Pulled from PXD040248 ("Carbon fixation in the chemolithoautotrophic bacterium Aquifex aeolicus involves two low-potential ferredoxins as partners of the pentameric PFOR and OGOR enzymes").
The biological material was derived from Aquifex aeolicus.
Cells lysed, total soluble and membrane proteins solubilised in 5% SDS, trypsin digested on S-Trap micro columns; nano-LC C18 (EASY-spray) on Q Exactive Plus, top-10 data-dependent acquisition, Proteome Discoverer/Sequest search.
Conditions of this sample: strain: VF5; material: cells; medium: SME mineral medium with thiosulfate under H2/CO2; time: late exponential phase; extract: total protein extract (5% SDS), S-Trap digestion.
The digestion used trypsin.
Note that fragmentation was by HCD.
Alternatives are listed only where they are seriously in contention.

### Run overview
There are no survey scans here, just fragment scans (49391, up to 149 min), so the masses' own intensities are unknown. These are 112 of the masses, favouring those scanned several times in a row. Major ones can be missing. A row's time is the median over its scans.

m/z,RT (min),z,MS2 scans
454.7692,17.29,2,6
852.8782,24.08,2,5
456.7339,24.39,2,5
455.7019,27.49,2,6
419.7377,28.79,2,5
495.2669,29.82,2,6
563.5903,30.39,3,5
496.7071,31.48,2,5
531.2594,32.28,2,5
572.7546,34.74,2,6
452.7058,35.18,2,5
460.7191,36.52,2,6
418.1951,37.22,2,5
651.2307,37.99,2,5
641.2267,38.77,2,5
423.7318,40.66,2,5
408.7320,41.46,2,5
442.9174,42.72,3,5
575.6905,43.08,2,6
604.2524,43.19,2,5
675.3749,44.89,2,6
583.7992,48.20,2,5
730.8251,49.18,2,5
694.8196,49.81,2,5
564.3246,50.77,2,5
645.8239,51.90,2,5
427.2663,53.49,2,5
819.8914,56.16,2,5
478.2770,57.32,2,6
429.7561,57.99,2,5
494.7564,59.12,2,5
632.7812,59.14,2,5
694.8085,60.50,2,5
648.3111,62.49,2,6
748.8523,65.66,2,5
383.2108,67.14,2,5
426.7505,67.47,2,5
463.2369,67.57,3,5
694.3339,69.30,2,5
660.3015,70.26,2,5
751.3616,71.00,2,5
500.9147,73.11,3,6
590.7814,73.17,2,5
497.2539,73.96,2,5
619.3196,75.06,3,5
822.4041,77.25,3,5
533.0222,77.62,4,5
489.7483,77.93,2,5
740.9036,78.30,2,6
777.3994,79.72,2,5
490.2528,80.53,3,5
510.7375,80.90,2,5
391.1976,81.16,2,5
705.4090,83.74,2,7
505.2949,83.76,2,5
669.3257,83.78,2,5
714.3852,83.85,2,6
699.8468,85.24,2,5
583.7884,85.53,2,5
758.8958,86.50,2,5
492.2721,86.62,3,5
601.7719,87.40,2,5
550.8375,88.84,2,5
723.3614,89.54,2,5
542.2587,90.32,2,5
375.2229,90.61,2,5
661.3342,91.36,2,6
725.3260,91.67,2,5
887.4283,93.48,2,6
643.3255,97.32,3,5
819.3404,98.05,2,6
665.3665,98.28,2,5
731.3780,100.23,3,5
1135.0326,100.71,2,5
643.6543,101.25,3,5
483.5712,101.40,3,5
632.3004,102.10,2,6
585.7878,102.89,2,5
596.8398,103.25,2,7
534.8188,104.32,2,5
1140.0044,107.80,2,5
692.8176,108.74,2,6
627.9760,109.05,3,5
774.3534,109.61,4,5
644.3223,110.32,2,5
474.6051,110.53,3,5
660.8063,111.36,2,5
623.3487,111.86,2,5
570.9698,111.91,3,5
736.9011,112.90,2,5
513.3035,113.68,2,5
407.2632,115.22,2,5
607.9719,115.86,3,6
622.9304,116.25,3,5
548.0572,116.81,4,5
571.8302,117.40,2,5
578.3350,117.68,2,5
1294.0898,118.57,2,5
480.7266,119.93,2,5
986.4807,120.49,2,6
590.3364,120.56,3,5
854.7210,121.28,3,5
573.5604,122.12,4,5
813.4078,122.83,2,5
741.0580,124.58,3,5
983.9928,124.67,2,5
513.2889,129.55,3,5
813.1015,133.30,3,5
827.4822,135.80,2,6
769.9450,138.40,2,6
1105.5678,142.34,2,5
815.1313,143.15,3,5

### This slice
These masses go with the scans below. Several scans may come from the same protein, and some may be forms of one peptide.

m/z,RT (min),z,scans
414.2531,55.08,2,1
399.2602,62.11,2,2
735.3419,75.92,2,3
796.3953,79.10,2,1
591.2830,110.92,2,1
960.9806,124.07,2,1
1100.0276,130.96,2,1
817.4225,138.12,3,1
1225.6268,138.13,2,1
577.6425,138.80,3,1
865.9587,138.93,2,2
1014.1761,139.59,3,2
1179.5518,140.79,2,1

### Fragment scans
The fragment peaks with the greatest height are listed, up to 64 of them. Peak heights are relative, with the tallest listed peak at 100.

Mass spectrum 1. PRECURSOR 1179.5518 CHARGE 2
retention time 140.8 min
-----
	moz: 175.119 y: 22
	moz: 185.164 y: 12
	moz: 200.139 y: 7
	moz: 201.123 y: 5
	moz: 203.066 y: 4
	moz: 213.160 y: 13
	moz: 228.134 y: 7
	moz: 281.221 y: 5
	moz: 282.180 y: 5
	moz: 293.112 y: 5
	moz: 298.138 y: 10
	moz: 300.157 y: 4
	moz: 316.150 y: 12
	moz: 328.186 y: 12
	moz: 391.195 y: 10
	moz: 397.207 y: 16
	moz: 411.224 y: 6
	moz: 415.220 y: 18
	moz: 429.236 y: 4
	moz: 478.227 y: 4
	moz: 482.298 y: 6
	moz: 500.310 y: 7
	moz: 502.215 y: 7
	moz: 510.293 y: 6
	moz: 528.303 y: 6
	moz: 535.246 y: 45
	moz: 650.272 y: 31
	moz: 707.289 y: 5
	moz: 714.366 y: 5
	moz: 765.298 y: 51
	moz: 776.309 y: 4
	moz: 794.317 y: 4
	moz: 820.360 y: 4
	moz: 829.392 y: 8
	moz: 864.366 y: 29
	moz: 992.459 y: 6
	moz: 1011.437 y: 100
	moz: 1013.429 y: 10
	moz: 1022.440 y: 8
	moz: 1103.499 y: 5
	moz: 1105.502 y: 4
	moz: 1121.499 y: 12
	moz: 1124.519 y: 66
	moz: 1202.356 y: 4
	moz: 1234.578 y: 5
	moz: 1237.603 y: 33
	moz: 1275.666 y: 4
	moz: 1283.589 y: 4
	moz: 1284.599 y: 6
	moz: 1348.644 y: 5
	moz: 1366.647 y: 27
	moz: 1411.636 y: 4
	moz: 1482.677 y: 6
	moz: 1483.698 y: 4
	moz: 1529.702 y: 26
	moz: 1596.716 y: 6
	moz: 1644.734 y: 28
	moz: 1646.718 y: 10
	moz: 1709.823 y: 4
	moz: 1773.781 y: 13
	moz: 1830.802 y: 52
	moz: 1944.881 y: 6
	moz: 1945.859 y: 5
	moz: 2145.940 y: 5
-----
First choice: VLDSLGEDYEIIFVDDGSTDR (99%)
Protein: Dolichol-phosphate mannosyltransferase (dmt, O67737)
Annotation:
y1	175.12
a2	185.16
int. SL	201.12
int. DS	203.07
b2	213.16
int. YE	293.11
int. LDS-H2O	298.14
int. LGE	300.16
int. LDS	316.15
b3	328.19
y3	391.20
b4-H2O	397.21
b4	415.22
int. LDSL	429.24
y4	478.23
a5	500.31
b5-H2O	510.29
b5	528.30
y5	535.25
y6	650.27
b7	714.37
y7	765.30
b8	829.39
y8	864.37
b9	992.46
y9	1011.44
b10	1121.50
y10	1124.52
b11	1234.58
y11	1237.60
y12-H2O	1348.64
y12	1366.65
y13	1529.70
y14	1644.73
y15	1773.78
y16	1830.80
y19	2145.94

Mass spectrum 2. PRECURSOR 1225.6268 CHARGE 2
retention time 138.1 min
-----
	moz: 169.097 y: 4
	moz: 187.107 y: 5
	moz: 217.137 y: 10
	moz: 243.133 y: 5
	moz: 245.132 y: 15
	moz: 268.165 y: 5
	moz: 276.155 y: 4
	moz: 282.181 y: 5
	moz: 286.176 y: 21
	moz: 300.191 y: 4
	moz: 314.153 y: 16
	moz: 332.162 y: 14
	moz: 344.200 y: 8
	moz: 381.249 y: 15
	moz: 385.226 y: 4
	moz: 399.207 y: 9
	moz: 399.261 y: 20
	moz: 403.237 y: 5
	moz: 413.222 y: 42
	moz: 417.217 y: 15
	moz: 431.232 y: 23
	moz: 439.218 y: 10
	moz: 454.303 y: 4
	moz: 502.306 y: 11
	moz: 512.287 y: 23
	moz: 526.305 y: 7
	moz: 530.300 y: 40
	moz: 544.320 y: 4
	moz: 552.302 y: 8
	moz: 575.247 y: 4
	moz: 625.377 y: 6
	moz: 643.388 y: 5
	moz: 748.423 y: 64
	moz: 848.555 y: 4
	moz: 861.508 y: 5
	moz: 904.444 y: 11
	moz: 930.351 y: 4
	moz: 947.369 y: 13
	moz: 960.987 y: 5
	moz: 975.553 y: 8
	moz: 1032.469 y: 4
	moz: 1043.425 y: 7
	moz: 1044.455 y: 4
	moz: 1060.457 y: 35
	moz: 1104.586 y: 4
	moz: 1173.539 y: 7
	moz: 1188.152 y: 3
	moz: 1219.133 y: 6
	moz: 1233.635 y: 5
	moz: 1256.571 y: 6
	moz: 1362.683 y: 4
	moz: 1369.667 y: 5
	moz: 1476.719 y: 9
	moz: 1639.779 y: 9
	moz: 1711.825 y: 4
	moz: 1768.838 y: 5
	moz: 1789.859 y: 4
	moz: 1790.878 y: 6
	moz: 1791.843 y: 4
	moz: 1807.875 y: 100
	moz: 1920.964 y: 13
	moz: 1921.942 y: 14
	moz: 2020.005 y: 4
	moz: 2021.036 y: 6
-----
First choice: MISVVIPAYNEEENIPVLYEK (99%)
Protein: Dolichol-phosphate mannosyltransferase (dmt, O67737)
Annotation:
int. PA	169.10
int. SV	187.11
a2	217.14
b2	245.13
int. SVV-H2O	268.17
y2	276.16
int. IPA	282.18
int. SVV	286.18
int. ISV	300.19
b3-H2O	314.15
b3	332.16
int. VIPA	381.25
int. ISVV	399.26
a4	403.24
b4-H2O	413.22
b4	431.23
y3	439.22
a5	502.31
b5-H2O	512.29
b5	530.30
y4	552.30
int. PAYNE	575.25
b6-H2O	625.38
b6	643.39
y6	748.42
y7	861.51
y15^2+	904.44
y16^2+	960.99
y8	975.55
y9	1104.59
y10	1233.64
y11	1362.68
y12	1476.72
y13	1639.78
y15-H2O	1789.86
y15	1807.88
y16	1920.96
y17	2020.01

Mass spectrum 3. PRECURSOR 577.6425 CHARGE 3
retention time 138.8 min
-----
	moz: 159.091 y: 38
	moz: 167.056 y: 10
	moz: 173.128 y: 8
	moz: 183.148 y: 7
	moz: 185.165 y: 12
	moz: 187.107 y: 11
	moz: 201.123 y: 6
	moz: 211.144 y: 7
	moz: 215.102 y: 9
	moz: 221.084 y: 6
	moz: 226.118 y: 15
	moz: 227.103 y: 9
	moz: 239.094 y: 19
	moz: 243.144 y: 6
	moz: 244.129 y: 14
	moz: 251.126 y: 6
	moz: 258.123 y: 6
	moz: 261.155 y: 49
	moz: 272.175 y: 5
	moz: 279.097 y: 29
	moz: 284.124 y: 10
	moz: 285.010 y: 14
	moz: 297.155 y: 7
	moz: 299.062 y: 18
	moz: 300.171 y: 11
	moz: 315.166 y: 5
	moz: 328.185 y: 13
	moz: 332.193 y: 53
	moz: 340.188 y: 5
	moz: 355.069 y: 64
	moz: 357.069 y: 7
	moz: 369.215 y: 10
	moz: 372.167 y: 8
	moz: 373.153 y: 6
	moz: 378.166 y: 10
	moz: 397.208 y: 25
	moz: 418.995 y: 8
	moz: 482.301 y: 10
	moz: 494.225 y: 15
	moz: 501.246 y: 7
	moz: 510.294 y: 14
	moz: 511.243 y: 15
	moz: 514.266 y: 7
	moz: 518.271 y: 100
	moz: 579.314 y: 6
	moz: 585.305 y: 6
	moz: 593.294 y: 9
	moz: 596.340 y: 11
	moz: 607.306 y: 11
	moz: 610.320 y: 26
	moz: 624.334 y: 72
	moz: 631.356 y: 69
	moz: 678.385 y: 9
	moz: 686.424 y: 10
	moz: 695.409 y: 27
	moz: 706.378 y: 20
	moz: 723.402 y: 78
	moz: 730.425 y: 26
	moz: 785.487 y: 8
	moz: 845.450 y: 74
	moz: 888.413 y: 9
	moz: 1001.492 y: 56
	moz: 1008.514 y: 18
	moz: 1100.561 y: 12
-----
First choice: LPEGLNVYDVLWANK (98%)
Protein: Large ribosomal subunit protein uL4 (rplD, O66432)
Annotation:
immonium W	159.09
a2	183.15
int. DV-CO	187.11
b2	211.14
int. DV	215.10
int. PE	227.10
y2-H2O	243.14
y2-NH3	244.13
y4-NH3^2+	251.13
int. WA	258.12
y2	261.16
int. LW-CO	272.18
int. YD	279.10
int. PEG	284.12
int. LW	300.17
y3-NH3	315.17
int. DVL	328.19
y3	332.19
b3	340.19
a4	369.22
int. WAN	372.17
int. VYD	378.17
b4	397.21
y4-NH3	501.25
b5	510.29
int. DVLW	514.27
y4	518.27
a6	596.34
b6-NH3	607.31
int. PEGLNV	610.32
b6	624.33
y5	631.36
a7	695.41
b7-NH3	706.38
b7	723.40
y6	730.43
y7	845.45
b9	1001.49
y8	1008.51
b10	1100.56

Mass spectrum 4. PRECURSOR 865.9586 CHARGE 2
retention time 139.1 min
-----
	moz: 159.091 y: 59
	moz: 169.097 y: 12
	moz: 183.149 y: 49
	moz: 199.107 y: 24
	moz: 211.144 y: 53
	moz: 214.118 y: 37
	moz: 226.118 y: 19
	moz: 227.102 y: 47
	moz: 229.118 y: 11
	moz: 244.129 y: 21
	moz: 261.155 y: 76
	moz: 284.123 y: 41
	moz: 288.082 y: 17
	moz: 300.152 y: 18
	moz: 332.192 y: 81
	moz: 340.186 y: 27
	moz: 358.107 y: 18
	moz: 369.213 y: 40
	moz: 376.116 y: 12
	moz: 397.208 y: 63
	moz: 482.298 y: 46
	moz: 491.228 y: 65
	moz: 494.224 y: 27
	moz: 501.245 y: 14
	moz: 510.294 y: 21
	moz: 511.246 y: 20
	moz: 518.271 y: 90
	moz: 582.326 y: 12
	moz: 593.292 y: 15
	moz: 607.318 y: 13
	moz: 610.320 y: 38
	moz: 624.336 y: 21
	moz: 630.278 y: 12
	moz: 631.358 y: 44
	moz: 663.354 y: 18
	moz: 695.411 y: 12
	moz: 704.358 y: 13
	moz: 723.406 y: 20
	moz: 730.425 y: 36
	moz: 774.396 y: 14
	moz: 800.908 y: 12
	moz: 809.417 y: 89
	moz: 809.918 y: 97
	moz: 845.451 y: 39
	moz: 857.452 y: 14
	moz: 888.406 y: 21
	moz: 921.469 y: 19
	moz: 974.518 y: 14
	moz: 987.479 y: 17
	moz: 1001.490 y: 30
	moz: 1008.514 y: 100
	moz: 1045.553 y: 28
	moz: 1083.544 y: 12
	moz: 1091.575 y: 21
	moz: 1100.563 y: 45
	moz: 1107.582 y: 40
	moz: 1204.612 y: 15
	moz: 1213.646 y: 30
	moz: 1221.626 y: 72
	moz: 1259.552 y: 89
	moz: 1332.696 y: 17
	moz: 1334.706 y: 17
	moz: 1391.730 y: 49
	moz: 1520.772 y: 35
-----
Same neutral mass as scan 3, in a different charge state and at about the same time. Recurring here: that scan's b10, y2, y3, y4, y5, y6, y7 and y8.
First choice: LPEGLNVYDVLWANK (99%)
Protein: Large ribosomal subunit protein uL4 (rplD, O66432)
Annotation:
immonium W	159.09
a2	183.15
int. PE-CO	199.11
b2	211.14
int. NV	214.12
int. PE	227.10
y2-NH3	244.13
y2	261.16
int. PEG	284.12
int. EGL	300.15
y3	332.19
b3	340.19
a4	369.21
b4	397.21
a5	482.30
y4-NH3	501.25
b5	510.29
y4	518.27
int. PEGLNV	610.32
b6	624.34
y5	631.36
a7	695.41
b7	723.41
y6	730.43
y14-NH3^2+	800.91
y14^2+	809.42
y14^2+ isotope	809.92
y7	845.45
parent-NH3^2+	857.45
b9	1001.49
y8	1008.51
b10-NH3	1083.54
b10	1100.56
y9	1107.58
b11	1213.65
y10	1221.63
y11	1334.71
y12	1391.73
y13	1520.77

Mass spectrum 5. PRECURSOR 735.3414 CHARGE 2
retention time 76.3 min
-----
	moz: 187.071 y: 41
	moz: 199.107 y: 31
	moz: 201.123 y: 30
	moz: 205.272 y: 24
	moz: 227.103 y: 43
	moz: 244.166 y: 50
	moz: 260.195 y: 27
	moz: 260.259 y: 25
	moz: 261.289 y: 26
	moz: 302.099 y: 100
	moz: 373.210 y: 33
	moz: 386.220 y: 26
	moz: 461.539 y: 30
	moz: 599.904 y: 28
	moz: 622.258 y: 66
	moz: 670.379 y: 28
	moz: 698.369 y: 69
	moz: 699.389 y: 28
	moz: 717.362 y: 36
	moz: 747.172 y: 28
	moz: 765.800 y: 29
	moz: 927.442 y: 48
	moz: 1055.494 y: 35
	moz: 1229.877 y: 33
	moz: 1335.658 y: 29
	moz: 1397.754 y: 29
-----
First choice: DADLQNDPEDIPK (99%)
Protein: Dolichol-phosphate mannosyltransferase (dmt, O67737)
Annotation:
b2	187.07
y2	244.17
b3	302.10
y6	698.37
y8	927.44
y9	1055.49

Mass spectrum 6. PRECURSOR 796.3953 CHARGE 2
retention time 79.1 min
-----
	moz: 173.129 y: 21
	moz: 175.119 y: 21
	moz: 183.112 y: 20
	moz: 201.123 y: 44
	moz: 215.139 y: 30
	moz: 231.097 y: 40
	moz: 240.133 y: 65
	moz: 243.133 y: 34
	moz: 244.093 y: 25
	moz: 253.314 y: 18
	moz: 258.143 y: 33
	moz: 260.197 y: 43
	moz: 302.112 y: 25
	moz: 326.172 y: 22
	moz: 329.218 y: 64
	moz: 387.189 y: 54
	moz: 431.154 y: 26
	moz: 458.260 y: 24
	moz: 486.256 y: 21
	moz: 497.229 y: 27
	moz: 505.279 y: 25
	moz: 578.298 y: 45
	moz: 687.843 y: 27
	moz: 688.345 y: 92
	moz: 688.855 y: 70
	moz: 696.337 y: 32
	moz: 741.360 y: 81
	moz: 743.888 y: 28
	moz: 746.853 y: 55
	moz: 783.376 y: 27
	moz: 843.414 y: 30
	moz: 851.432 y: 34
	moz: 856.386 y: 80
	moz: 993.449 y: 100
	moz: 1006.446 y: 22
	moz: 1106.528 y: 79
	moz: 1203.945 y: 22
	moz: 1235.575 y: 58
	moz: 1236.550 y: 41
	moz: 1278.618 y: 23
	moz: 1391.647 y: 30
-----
First choice: VTGVELHDYGC(cam)TLK (99%)
Protein: Dolichol-phosphate mannosyltransferase (dmt, O67737)
Annotation:
a2	173.13
b2-H2O	183.11
b2	201.12
int. TL	215.14
b3-H2O	240.13
int. EL	243.13
b3	258.14
y2	260.20
int. TGVE	387.19
a5	458.26
b5	486.26
y8^2+	497.23
y5	578.30
y12^2+	696.34
y6	741.36
y13^2+	746.85
b8	851.43
y7	856.39
y8	993.45
y9	1106.53
y10	1235.58
y12	1391.65

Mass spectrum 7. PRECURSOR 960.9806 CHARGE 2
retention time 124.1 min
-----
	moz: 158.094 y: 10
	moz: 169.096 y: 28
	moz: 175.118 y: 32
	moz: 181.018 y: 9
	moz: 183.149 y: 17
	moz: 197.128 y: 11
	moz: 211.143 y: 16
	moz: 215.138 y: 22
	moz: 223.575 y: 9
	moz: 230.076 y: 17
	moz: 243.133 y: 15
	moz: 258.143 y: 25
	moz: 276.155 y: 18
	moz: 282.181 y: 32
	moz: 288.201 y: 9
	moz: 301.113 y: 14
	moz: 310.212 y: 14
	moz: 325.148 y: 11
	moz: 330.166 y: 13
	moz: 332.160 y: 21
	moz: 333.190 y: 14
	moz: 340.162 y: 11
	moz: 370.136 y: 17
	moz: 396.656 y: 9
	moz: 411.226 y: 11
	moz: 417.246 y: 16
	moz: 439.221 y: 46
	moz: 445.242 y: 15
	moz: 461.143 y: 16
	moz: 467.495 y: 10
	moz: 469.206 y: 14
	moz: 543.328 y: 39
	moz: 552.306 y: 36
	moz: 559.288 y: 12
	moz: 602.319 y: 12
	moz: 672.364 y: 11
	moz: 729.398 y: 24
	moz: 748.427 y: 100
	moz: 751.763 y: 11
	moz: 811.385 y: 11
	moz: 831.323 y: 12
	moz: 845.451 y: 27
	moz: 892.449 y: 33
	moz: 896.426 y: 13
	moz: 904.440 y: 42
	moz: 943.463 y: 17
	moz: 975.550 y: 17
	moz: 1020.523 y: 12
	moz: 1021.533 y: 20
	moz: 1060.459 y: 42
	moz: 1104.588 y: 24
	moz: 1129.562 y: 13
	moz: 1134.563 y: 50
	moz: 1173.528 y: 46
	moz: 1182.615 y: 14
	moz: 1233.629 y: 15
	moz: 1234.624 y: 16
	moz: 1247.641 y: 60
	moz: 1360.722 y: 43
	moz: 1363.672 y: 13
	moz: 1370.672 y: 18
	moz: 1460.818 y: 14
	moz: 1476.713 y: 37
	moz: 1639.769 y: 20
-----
Against scan 2, this peptide measures about 529.29 Da lighter. The peaks in common include scan 2's y4, y6, y8, y9, y10, y12, y13 and y15^2+.
First choice: IPAYNEEENIPVLYEK (99%)
Protein: Dolichol-phosphate mannosyltransferase (dmt, O67737)
Annotation:
int. PA	169.10
a2	183.15
int. PV	197.13
b2	211.14
y2-H2O	258.14
y2	276.16
b3	282.18
int. IPV	310.21
int. PAY	332.16
a4	417.25
y3	439.22
b4	445.24
y4	552.31
b5	559.29
int. PVLYE	602.32
y6	748.43
y13-H2O^2+	811.39
y15^2+	904.44
y8	975.55
b9	1060.46
y9	1104.59
b10	1173.53
y10	1233.63
y10 isotope	1234.62
y12	1476.71
y13	1639.77

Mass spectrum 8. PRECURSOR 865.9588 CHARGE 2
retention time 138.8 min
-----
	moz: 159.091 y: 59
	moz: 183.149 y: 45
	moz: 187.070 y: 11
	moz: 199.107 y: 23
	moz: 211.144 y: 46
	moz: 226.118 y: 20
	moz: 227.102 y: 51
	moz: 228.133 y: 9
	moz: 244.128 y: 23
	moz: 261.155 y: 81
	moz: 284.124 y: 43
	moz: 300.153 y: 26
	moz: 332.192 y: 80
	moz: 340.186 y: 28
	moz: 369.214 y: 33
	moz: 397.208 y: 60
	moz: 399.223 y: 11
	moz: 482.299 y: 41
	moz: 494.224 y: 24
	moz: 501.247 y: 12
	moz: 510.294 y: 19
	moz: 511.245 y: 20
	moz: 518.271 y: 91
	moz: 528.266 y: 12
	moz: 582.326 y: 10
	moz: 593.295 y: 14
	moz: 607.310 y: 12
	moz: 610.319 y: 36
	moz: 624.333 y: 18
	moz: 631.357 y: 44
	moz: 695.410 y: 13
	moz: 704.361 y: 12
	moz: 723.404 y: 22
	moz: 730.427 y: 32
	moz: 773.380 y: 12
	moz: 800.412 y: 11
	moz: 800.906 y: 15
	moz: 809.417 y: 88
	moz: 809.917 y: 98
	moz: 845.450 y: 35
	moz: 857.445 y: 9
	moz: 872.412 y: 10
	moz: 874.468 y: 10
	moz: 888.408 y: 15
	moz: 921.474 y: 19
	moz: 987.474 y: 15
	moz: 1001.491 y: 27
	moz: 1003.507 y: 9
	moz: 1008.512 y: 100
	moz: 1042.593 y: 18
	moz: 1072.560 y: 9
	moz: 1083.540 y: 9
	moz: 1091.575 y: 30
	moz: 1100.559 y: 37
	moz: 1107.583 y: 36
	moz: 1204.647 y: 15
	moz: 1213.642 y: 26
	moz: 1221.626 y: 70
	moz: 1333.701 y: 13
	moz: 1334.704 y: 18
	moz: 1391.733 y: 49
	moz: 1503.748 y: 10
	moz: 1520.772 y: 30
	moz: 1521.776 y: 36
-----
The same precursor as scan 4 and at about the same time. Shared peaks include scan 4's y7, y8, y9, y10, y11, y12, y13 and y14^2+.
First choice: LPEGLNVYDVLWANK (99%)
Protein: Large ribosomal subunit protein uL4 (rplD, O66432)
Annotation:
immonium W	159.09
a2	183.15
int. EG	187.07
int. PE-CO	199.11
b2	211.14
int. PE	227.10
int. LN	228.13
y2-NH3	244.13
y2	261.16
int. PEG	284.12
int. EGL	300.15
y3	332.19
b3	340.19
a4	369.21
b4	397.21
a5	482.30
y4-NH3	501.25
b5	510.29
y4	518.27
b6-NH3	607.31
int. PEGLNV	610.32
b6	624.33
y5	631.36
a7	695.41
b7	723.40
y6	730.43
y14-H2O^2+	800.41
y14-NH3^2+	800.91
y14^2+	809.42
y14^2+ isotope	809.92
y7	845.45
parent-NH3^2+	857.45
b9	1001.49
y8	1008.51
a10	1072.56
b10-NH3	1083.54
b10	1100.56
y9	1107.58
b11	1213.64
y10	1221.63
y11	1334.70
y12	1391.73
y13-NH3	1503.75
y13	1520.77
y13 isotope	1521.78

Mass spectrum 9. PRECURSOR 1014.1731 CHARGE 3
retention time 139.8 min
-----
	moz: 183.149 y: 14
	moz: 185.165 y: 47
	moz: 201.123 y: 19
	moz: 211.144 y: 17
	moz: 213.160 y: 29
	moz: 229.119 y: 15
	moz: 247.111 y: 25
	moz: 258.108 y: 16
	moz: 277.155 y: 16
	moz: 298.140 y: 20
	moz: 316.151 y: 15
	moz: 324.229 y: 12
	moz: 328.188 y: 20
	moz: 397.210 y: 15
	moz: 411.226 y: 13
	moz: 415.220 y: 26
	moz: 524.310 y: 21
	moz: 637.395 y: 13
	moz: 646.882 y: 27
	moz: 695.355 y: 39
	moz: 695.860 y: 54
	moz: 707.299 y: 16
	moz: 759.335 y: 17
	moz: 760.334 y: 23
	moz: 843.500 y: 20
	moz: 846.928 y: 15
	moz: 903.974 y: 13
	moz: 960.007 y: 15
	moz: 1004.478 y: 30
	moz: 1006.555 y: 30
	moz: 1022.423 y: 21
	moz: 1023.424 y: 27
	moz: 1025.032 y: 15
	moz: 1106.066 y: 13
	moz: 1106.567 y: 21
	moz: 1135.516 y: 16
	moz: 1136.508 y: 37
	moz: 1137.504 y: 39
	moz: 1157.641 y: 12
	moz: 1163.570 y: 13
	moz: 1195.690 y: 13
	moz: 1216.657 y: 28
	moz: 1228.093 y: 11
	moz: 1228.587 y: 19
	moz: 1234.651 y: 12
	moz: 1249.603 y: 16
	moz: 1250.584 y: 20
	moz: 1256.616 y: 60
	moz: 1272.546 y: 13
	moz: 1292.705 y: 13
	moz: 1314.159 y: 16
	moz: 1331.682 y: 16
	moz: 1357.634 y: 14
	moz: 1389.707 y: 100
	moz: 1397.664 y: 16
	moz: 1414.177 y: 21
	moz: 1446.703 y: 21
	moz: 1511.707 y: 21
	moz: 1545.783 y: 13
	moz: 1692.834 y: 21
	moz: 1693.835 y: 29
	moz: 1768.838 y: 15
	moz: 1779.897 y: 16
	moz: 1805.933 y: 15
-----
First choice: VLDSLGEDYEIIFVDDGSTDRTPEILK at M+1 (99%)
Protein: Dolichol-phosphate mannosyltransferase (dmt, O67737)
Annotation:
a2	185.17
b2	213.16
int. LDS-H2O	298.14
int. LDS	316.15
b3	328.19
b4-H2O	397.21
b4	415.22
y15^2+	846.93
y17^2+	960.01
y19^2+	1106.07
y19^2+ isotope	1106.57
y20^2+	1163.57
y11	1216.66
y21^2+	1228.09
y21^2+ isotope	1228.59
y22^2+	1256.62
y12	1331.68
y25^2+	1414.18
y13	1446.70
y14	1545.78
y15	1692.83
y15 isotope	1693.84
y16	1805.93

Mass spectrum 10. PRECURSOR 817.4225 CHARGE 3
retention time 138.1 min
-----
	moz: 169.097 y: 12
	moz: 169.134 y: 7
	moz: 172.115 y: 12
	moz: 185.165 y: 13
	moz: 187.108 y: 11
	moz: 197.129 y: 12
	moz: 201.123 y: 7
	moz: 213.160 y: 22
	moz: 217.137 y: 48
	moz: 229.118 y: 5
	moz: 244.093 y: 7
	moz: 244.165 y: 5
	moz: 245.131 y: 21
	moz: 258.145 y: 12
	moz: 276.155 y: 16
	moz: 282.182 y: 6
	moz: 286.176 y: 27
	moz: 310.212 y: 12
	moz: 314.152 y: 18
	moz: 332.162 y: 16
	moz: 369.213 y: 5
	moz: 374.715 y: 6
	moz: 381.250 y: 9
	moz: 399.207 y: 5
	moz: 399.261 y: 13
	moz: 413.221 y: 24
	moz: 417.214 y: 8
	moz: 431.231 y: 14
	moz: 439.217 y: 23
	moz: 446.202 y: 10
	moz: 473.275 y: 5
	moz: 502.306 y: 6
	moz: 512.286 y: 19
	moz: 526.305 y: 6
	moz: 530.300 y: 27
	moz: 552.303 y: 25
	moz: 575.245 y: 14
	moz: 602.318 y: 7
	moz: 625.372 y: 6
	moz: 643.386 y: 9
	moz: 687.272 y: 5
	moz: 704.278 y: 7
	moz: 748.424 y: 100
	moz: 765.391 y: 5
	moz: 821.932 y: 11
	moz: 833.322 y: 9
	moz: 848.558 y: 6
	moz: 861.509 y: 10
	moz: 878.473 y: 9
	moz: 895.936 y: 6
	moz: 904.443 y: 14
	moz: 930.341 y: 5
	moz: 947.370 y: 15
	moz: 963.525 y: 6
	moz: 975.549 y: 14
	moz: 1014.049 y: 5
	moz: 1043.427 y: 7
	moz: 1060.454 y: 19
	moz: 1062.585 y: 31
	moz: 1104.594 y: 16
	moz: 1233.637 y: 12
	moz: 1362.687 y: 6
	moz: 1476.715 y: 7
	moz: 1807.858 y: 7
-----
Same neutral mass as scan 2, at another charge and at about the same time. The peaks in common include that scan's y7, y8, y9, y10, y11, y12, y15 and y15^2+.
First choice: MISVVIPAYNEEENIPVLYEK (99%)
Protein: Dolichol-phosphate mannosyltransferase (dmt, O67737)
Annotation:
int. PA	169.10
int. PV-CO	169.13
int. VI-CO	185.17
int. SV	187.11
int. PV	197.13
int. IS	201.12
int. VI	213.16
a2	217.14
int. NE	244.09
b2	245.13
y2-H2O	258.15
y2	276.16
int. IPA	282.18
int. SVV	286.18
int. VIP	310.21
b3-H2O	314.15
b3	332.16
y6^2+	374.72
int. VIPA	381.25
int. ISVV	399.26
b4-H2O	413.22
b4	431.23
y3	439.22
int. PAYN	446.20
int. PVLY	473.28
a5	502.31
b5-H2O	512.29
b5	530.30
y4	552.30
int. PAYNE	575.25
int. PVLYE	602.32
b6-H2O	625.37
b6	643.39
y6	748.42
y7	861.51
y15-NH3^2+	895.94
y15^2+	904.44
y8	975.55
y9	1104.59
y10	1233.64
y11	1362.69
y12	1476.72
y15	1807.86

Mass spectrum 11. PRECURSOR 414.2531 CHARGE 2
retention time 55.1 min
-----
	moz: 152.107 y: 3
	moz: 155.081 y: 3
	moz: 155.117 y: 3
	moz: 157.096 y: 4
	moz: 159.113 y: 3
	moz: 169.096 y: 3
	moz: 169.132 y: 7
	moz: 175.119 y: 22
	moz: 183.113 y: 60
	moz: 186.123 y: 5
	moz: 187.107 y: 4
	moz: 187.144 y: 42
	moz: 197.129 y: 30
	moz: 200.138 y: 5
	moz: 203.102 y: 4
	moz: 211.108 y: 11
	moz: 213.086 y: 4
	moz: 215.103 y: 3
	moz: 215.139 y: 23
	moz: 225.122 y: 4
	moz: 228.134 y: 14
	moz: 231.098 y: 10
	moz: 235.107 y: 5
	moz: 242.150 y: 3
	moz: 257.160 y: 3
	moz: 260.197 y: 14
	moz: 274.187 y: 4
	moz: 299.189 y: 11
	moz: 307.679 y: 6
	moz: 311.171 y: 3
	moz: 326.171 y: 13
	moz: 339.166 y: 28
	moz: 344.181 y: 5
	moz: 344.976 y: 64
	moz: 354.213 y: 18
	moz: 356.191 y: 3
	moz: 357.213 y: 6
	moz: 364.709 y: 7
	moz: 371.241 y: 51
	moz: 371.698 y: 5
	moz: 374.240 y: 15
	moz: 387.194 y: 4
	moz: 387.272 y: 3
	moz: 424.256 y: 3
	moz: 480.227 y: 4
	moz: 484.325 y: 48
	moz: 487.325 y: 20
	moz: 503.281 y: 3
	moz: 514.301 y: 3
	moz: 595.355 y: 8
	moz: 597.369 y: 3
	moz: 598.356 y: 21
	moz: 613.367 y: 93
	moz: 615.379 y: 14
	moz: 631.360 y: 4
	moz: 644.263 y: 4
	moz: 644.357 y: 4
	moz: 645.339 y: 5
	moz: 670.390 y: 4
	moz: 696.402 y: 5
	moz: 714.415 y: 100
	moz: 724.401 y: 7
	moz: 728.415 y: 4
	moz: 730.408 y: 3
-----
First choice: ITEIPVR (99%)
Protein: Dolichol-phosphate mannosyltransferase (dmt, O67737)
Annotation:
y1	175.12
a2	187.14
b2-H2O	197.13
int. TE-CO	203.10
int. TE-H2O	213.09
b2	215.14
int. TE	231.10
y2-NH3	257.16
y2	274.19
b3-H2O	326.17
b3	344.18
y3-NH3	354.21
y3	371.24
y4	484.33
y5-H2O	595.36
y5	613.37
y6-H2O	696.40
y6	714.42

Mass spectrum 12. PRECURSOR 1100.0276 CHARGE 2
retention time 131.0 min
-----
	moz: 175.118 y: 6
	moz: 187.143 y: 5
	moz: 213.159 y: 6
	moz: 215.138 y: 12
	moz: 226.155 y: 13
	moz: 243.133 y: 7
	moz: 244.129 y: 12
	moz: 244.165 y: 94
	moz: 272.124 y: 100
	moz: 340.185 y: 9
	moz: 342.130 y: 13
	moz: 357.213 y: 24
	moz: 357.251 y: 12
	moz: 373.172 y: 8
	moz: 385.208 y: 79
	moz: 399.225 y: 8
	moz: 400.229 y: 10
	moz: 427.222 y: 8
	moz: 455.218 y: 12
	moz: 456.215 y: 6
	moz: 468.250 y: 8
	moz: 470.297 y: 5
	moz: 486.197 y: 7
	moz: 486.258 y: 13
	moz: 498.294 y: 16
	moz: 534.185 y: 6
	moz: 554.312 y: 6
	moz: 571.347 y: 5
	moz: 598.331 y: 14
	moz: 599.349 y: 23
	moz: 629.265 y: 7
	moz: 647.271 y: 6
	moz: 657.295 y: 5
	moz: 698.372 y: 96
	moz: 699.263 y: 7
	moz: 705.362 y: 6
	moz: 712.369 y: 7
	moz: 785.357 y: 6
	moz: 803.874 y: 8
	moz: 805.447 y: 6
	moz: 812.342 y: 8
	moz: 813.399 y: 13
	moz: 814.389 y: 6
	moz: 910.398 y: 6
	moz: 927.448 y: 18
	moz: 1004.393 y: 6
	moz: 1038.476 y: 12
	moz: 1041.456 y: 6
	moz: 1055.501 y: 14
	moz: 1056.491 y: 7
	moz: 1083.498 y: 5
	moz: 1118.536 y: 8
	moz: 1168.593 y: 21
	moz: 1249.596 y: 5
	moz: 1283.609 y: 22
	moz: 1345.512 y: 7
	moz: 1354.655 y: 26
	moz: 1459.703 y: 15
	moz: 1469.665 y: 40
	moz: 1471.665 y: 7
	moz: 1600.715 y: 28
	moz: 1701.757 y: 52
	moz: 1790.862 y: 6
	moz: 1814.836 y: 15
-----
Against scan 5, the neutral mass is about 729.37 Da heavier. The peaks in common include scan 5's y2, y6, y8 and y9.
First choice: GDVIITMDADLQNDPEDIPK (99%)
Protein: Dolichol-phosphate mannosyltransferase (dmt, O67737)
Annotation:
int. IT-CO	187.14
int. VI	213.16
int. IT	215.14
y2-H2O	226.16
a3	244.13
y2	244.17
b3	272.12
int. DPE	342.13
a4	357.21
y3	357.25
b4	385.21
a5	470.30
b5	498.29
a6	571.35
b6	599.35
y6	698.37
b7-H2O	712.37
y7	813.40
y8-NH3	910.40
y8	927.45
y9-NH3	1038.48
y9	1055.50
y10	1168.59
y11	1283.61
y12	1354.66
y13	1469.67
y14	1600.72
y15	1701.76
y16	1814.84

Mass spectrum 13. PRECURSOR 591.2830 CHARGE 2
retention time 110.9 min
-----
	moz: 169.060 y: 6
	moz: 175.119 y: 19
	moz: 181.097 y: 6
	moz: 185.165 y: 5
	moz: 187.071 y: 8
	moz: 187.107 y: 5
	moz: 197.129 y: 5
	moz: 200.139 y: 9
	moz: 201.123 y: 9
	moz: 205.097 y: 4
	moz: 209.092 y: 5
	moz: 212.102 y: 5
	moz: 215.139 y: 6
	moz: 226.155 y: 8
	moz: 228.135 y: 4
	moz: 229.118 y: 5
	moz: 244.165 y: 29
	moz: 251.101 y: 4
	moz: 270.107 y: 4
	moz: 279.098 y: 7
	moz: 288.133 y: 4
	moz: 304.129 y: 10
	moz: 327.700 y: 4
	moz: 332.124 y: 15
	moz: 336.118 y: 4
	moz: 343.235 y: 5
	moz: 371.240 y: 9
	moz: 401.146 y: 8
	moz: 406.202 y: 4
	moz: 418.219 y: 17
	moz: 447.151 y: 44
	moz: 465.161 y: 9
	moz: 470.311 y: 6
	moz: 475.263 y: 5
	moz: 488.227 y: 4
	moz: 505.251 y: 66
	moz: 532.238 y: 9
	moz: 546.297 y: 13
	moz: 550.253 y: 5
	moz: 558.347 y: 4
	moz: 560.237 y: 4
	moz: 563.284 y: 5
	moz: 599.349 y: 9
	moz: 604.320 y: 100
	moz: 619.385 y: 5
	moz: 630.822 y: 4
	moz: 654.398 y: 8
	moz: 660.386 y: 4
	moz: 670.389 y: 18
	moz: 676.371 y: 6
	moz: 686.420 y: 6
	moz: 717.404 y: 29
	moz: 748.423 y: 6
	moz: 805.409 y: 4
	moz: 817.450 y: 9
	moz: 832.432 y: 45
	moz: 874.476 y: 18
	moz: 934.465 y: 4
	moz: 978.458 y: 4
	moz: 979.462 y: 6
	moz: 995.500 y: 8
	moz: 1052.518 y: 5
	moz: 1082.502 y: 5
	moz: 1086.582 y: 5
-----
First choice: EGYDIVSGWR (99%)
Protein: Dolichol-phosphate mannosyltransferase (dmt, O67737)
Annotation:
b2-H2O	169.06
y1	175.12
b2	187.07
int. VS	187.11
int. DI-CO	201.12
int. DI	229.12
int. YD-CO	251.10
int. YD	279.10
b3-H2O	332.12
int. GYD	336.12
y3	418.22
b4-H2O	447.15
b4	465.16
y4-NH3	488.23
y4	505.25
b5-H2O	560.24
y5	604.32
y6	717.40
y7	832.43
y8-NH3	978.46
y8	995.50
y9	1052.52

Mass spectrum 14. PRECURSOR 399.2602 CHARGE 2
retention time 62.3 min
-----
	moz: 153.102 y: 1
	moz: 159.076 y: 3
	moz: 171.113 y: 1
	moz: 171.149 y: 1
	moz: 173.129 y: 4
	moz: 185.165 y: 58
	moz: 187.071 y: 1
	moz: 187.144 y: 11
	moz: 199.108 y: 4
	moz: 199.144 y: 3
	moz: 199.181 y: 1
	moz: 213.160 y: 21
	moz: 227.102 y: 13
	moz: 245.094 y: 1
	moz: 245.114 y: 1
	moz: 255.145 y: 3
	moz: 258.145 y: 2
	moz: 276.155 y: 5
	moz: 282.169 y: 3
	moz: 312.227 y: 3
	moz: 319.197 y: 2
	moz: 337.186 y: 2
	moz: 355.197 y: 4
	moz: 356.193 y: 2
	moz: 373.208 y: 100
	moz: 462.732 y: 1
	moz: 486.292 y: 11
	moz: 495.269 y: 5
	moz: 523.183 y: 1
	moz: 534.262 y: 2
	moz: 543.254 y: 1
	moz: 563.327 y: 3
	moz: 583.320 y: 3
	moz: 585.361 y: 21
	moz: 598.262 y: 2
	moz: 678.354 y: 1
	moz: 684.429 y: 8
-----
First choice: LVVIPEK (99%)
Protein: Large ribosomal subunit protein uL4 (rplD, O66432)
Annotation:
int. VV-CO	171.15
a2	185.17
int. PE-CO	199.11
int. VV	199.14
b2	213.16
int. PE	227.10
y2-H2O	258.15
y2	276.16
b3	312.23
y3-H2O	355.20
y3	373.21
y4	486.29
y5	585.36
y6	684.43

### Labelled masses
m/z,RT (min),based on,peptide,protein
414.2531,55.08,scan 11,ITEIPVR,dmt
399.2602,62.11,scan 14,LVVIPEK,rplD
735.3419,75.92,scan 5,DADLQNDPEDIPK,dmt
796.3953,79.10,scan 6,VTGVELHDYGC(cam)TLK,dmt
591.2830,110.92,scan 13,EGYDIVSGWR,dmt
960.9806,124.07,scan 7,IPAYNEEENIPVLYEK,dmt
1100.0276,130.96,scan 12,GDVIITMDADLQNDPEDIPK,dmt
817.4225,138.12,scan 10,MISVVIPAYNEEENIPVLYEK,dmt
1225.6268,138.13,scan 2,MISVVIPAYNEEENIPVLYEK,dmt
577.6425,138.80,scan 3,LPEGLNVYDVLWANK,rplD
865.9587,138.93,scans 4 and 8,LPEGLNVYDVLWANK,rplD
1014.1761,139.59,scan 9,VLDSLGEDYEIIFVDDGSTDRTPEILK at M+1,dmt
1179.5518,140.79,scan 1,VLDSLGEDYEIIFVDDGSTDR,dmt

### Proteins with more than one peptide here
- Scans 1, 2, 5, 6, 7, 9, 10, 11, 12 and 13: 9 peptides of Dolichol-phosphate mannosyltransferase (dmt, O67737). These scans cover residues 1-21, 25-51, 84-103, 110-119, 143-156 and 187-193 of its 322 residues.
- Scans 3, 4, 8 and 14: 2 peptides of Large ribosomal subunit protein uL4 (rplD, O66432). These scans cover residues 144-150 and 168-182 of its 199 residues.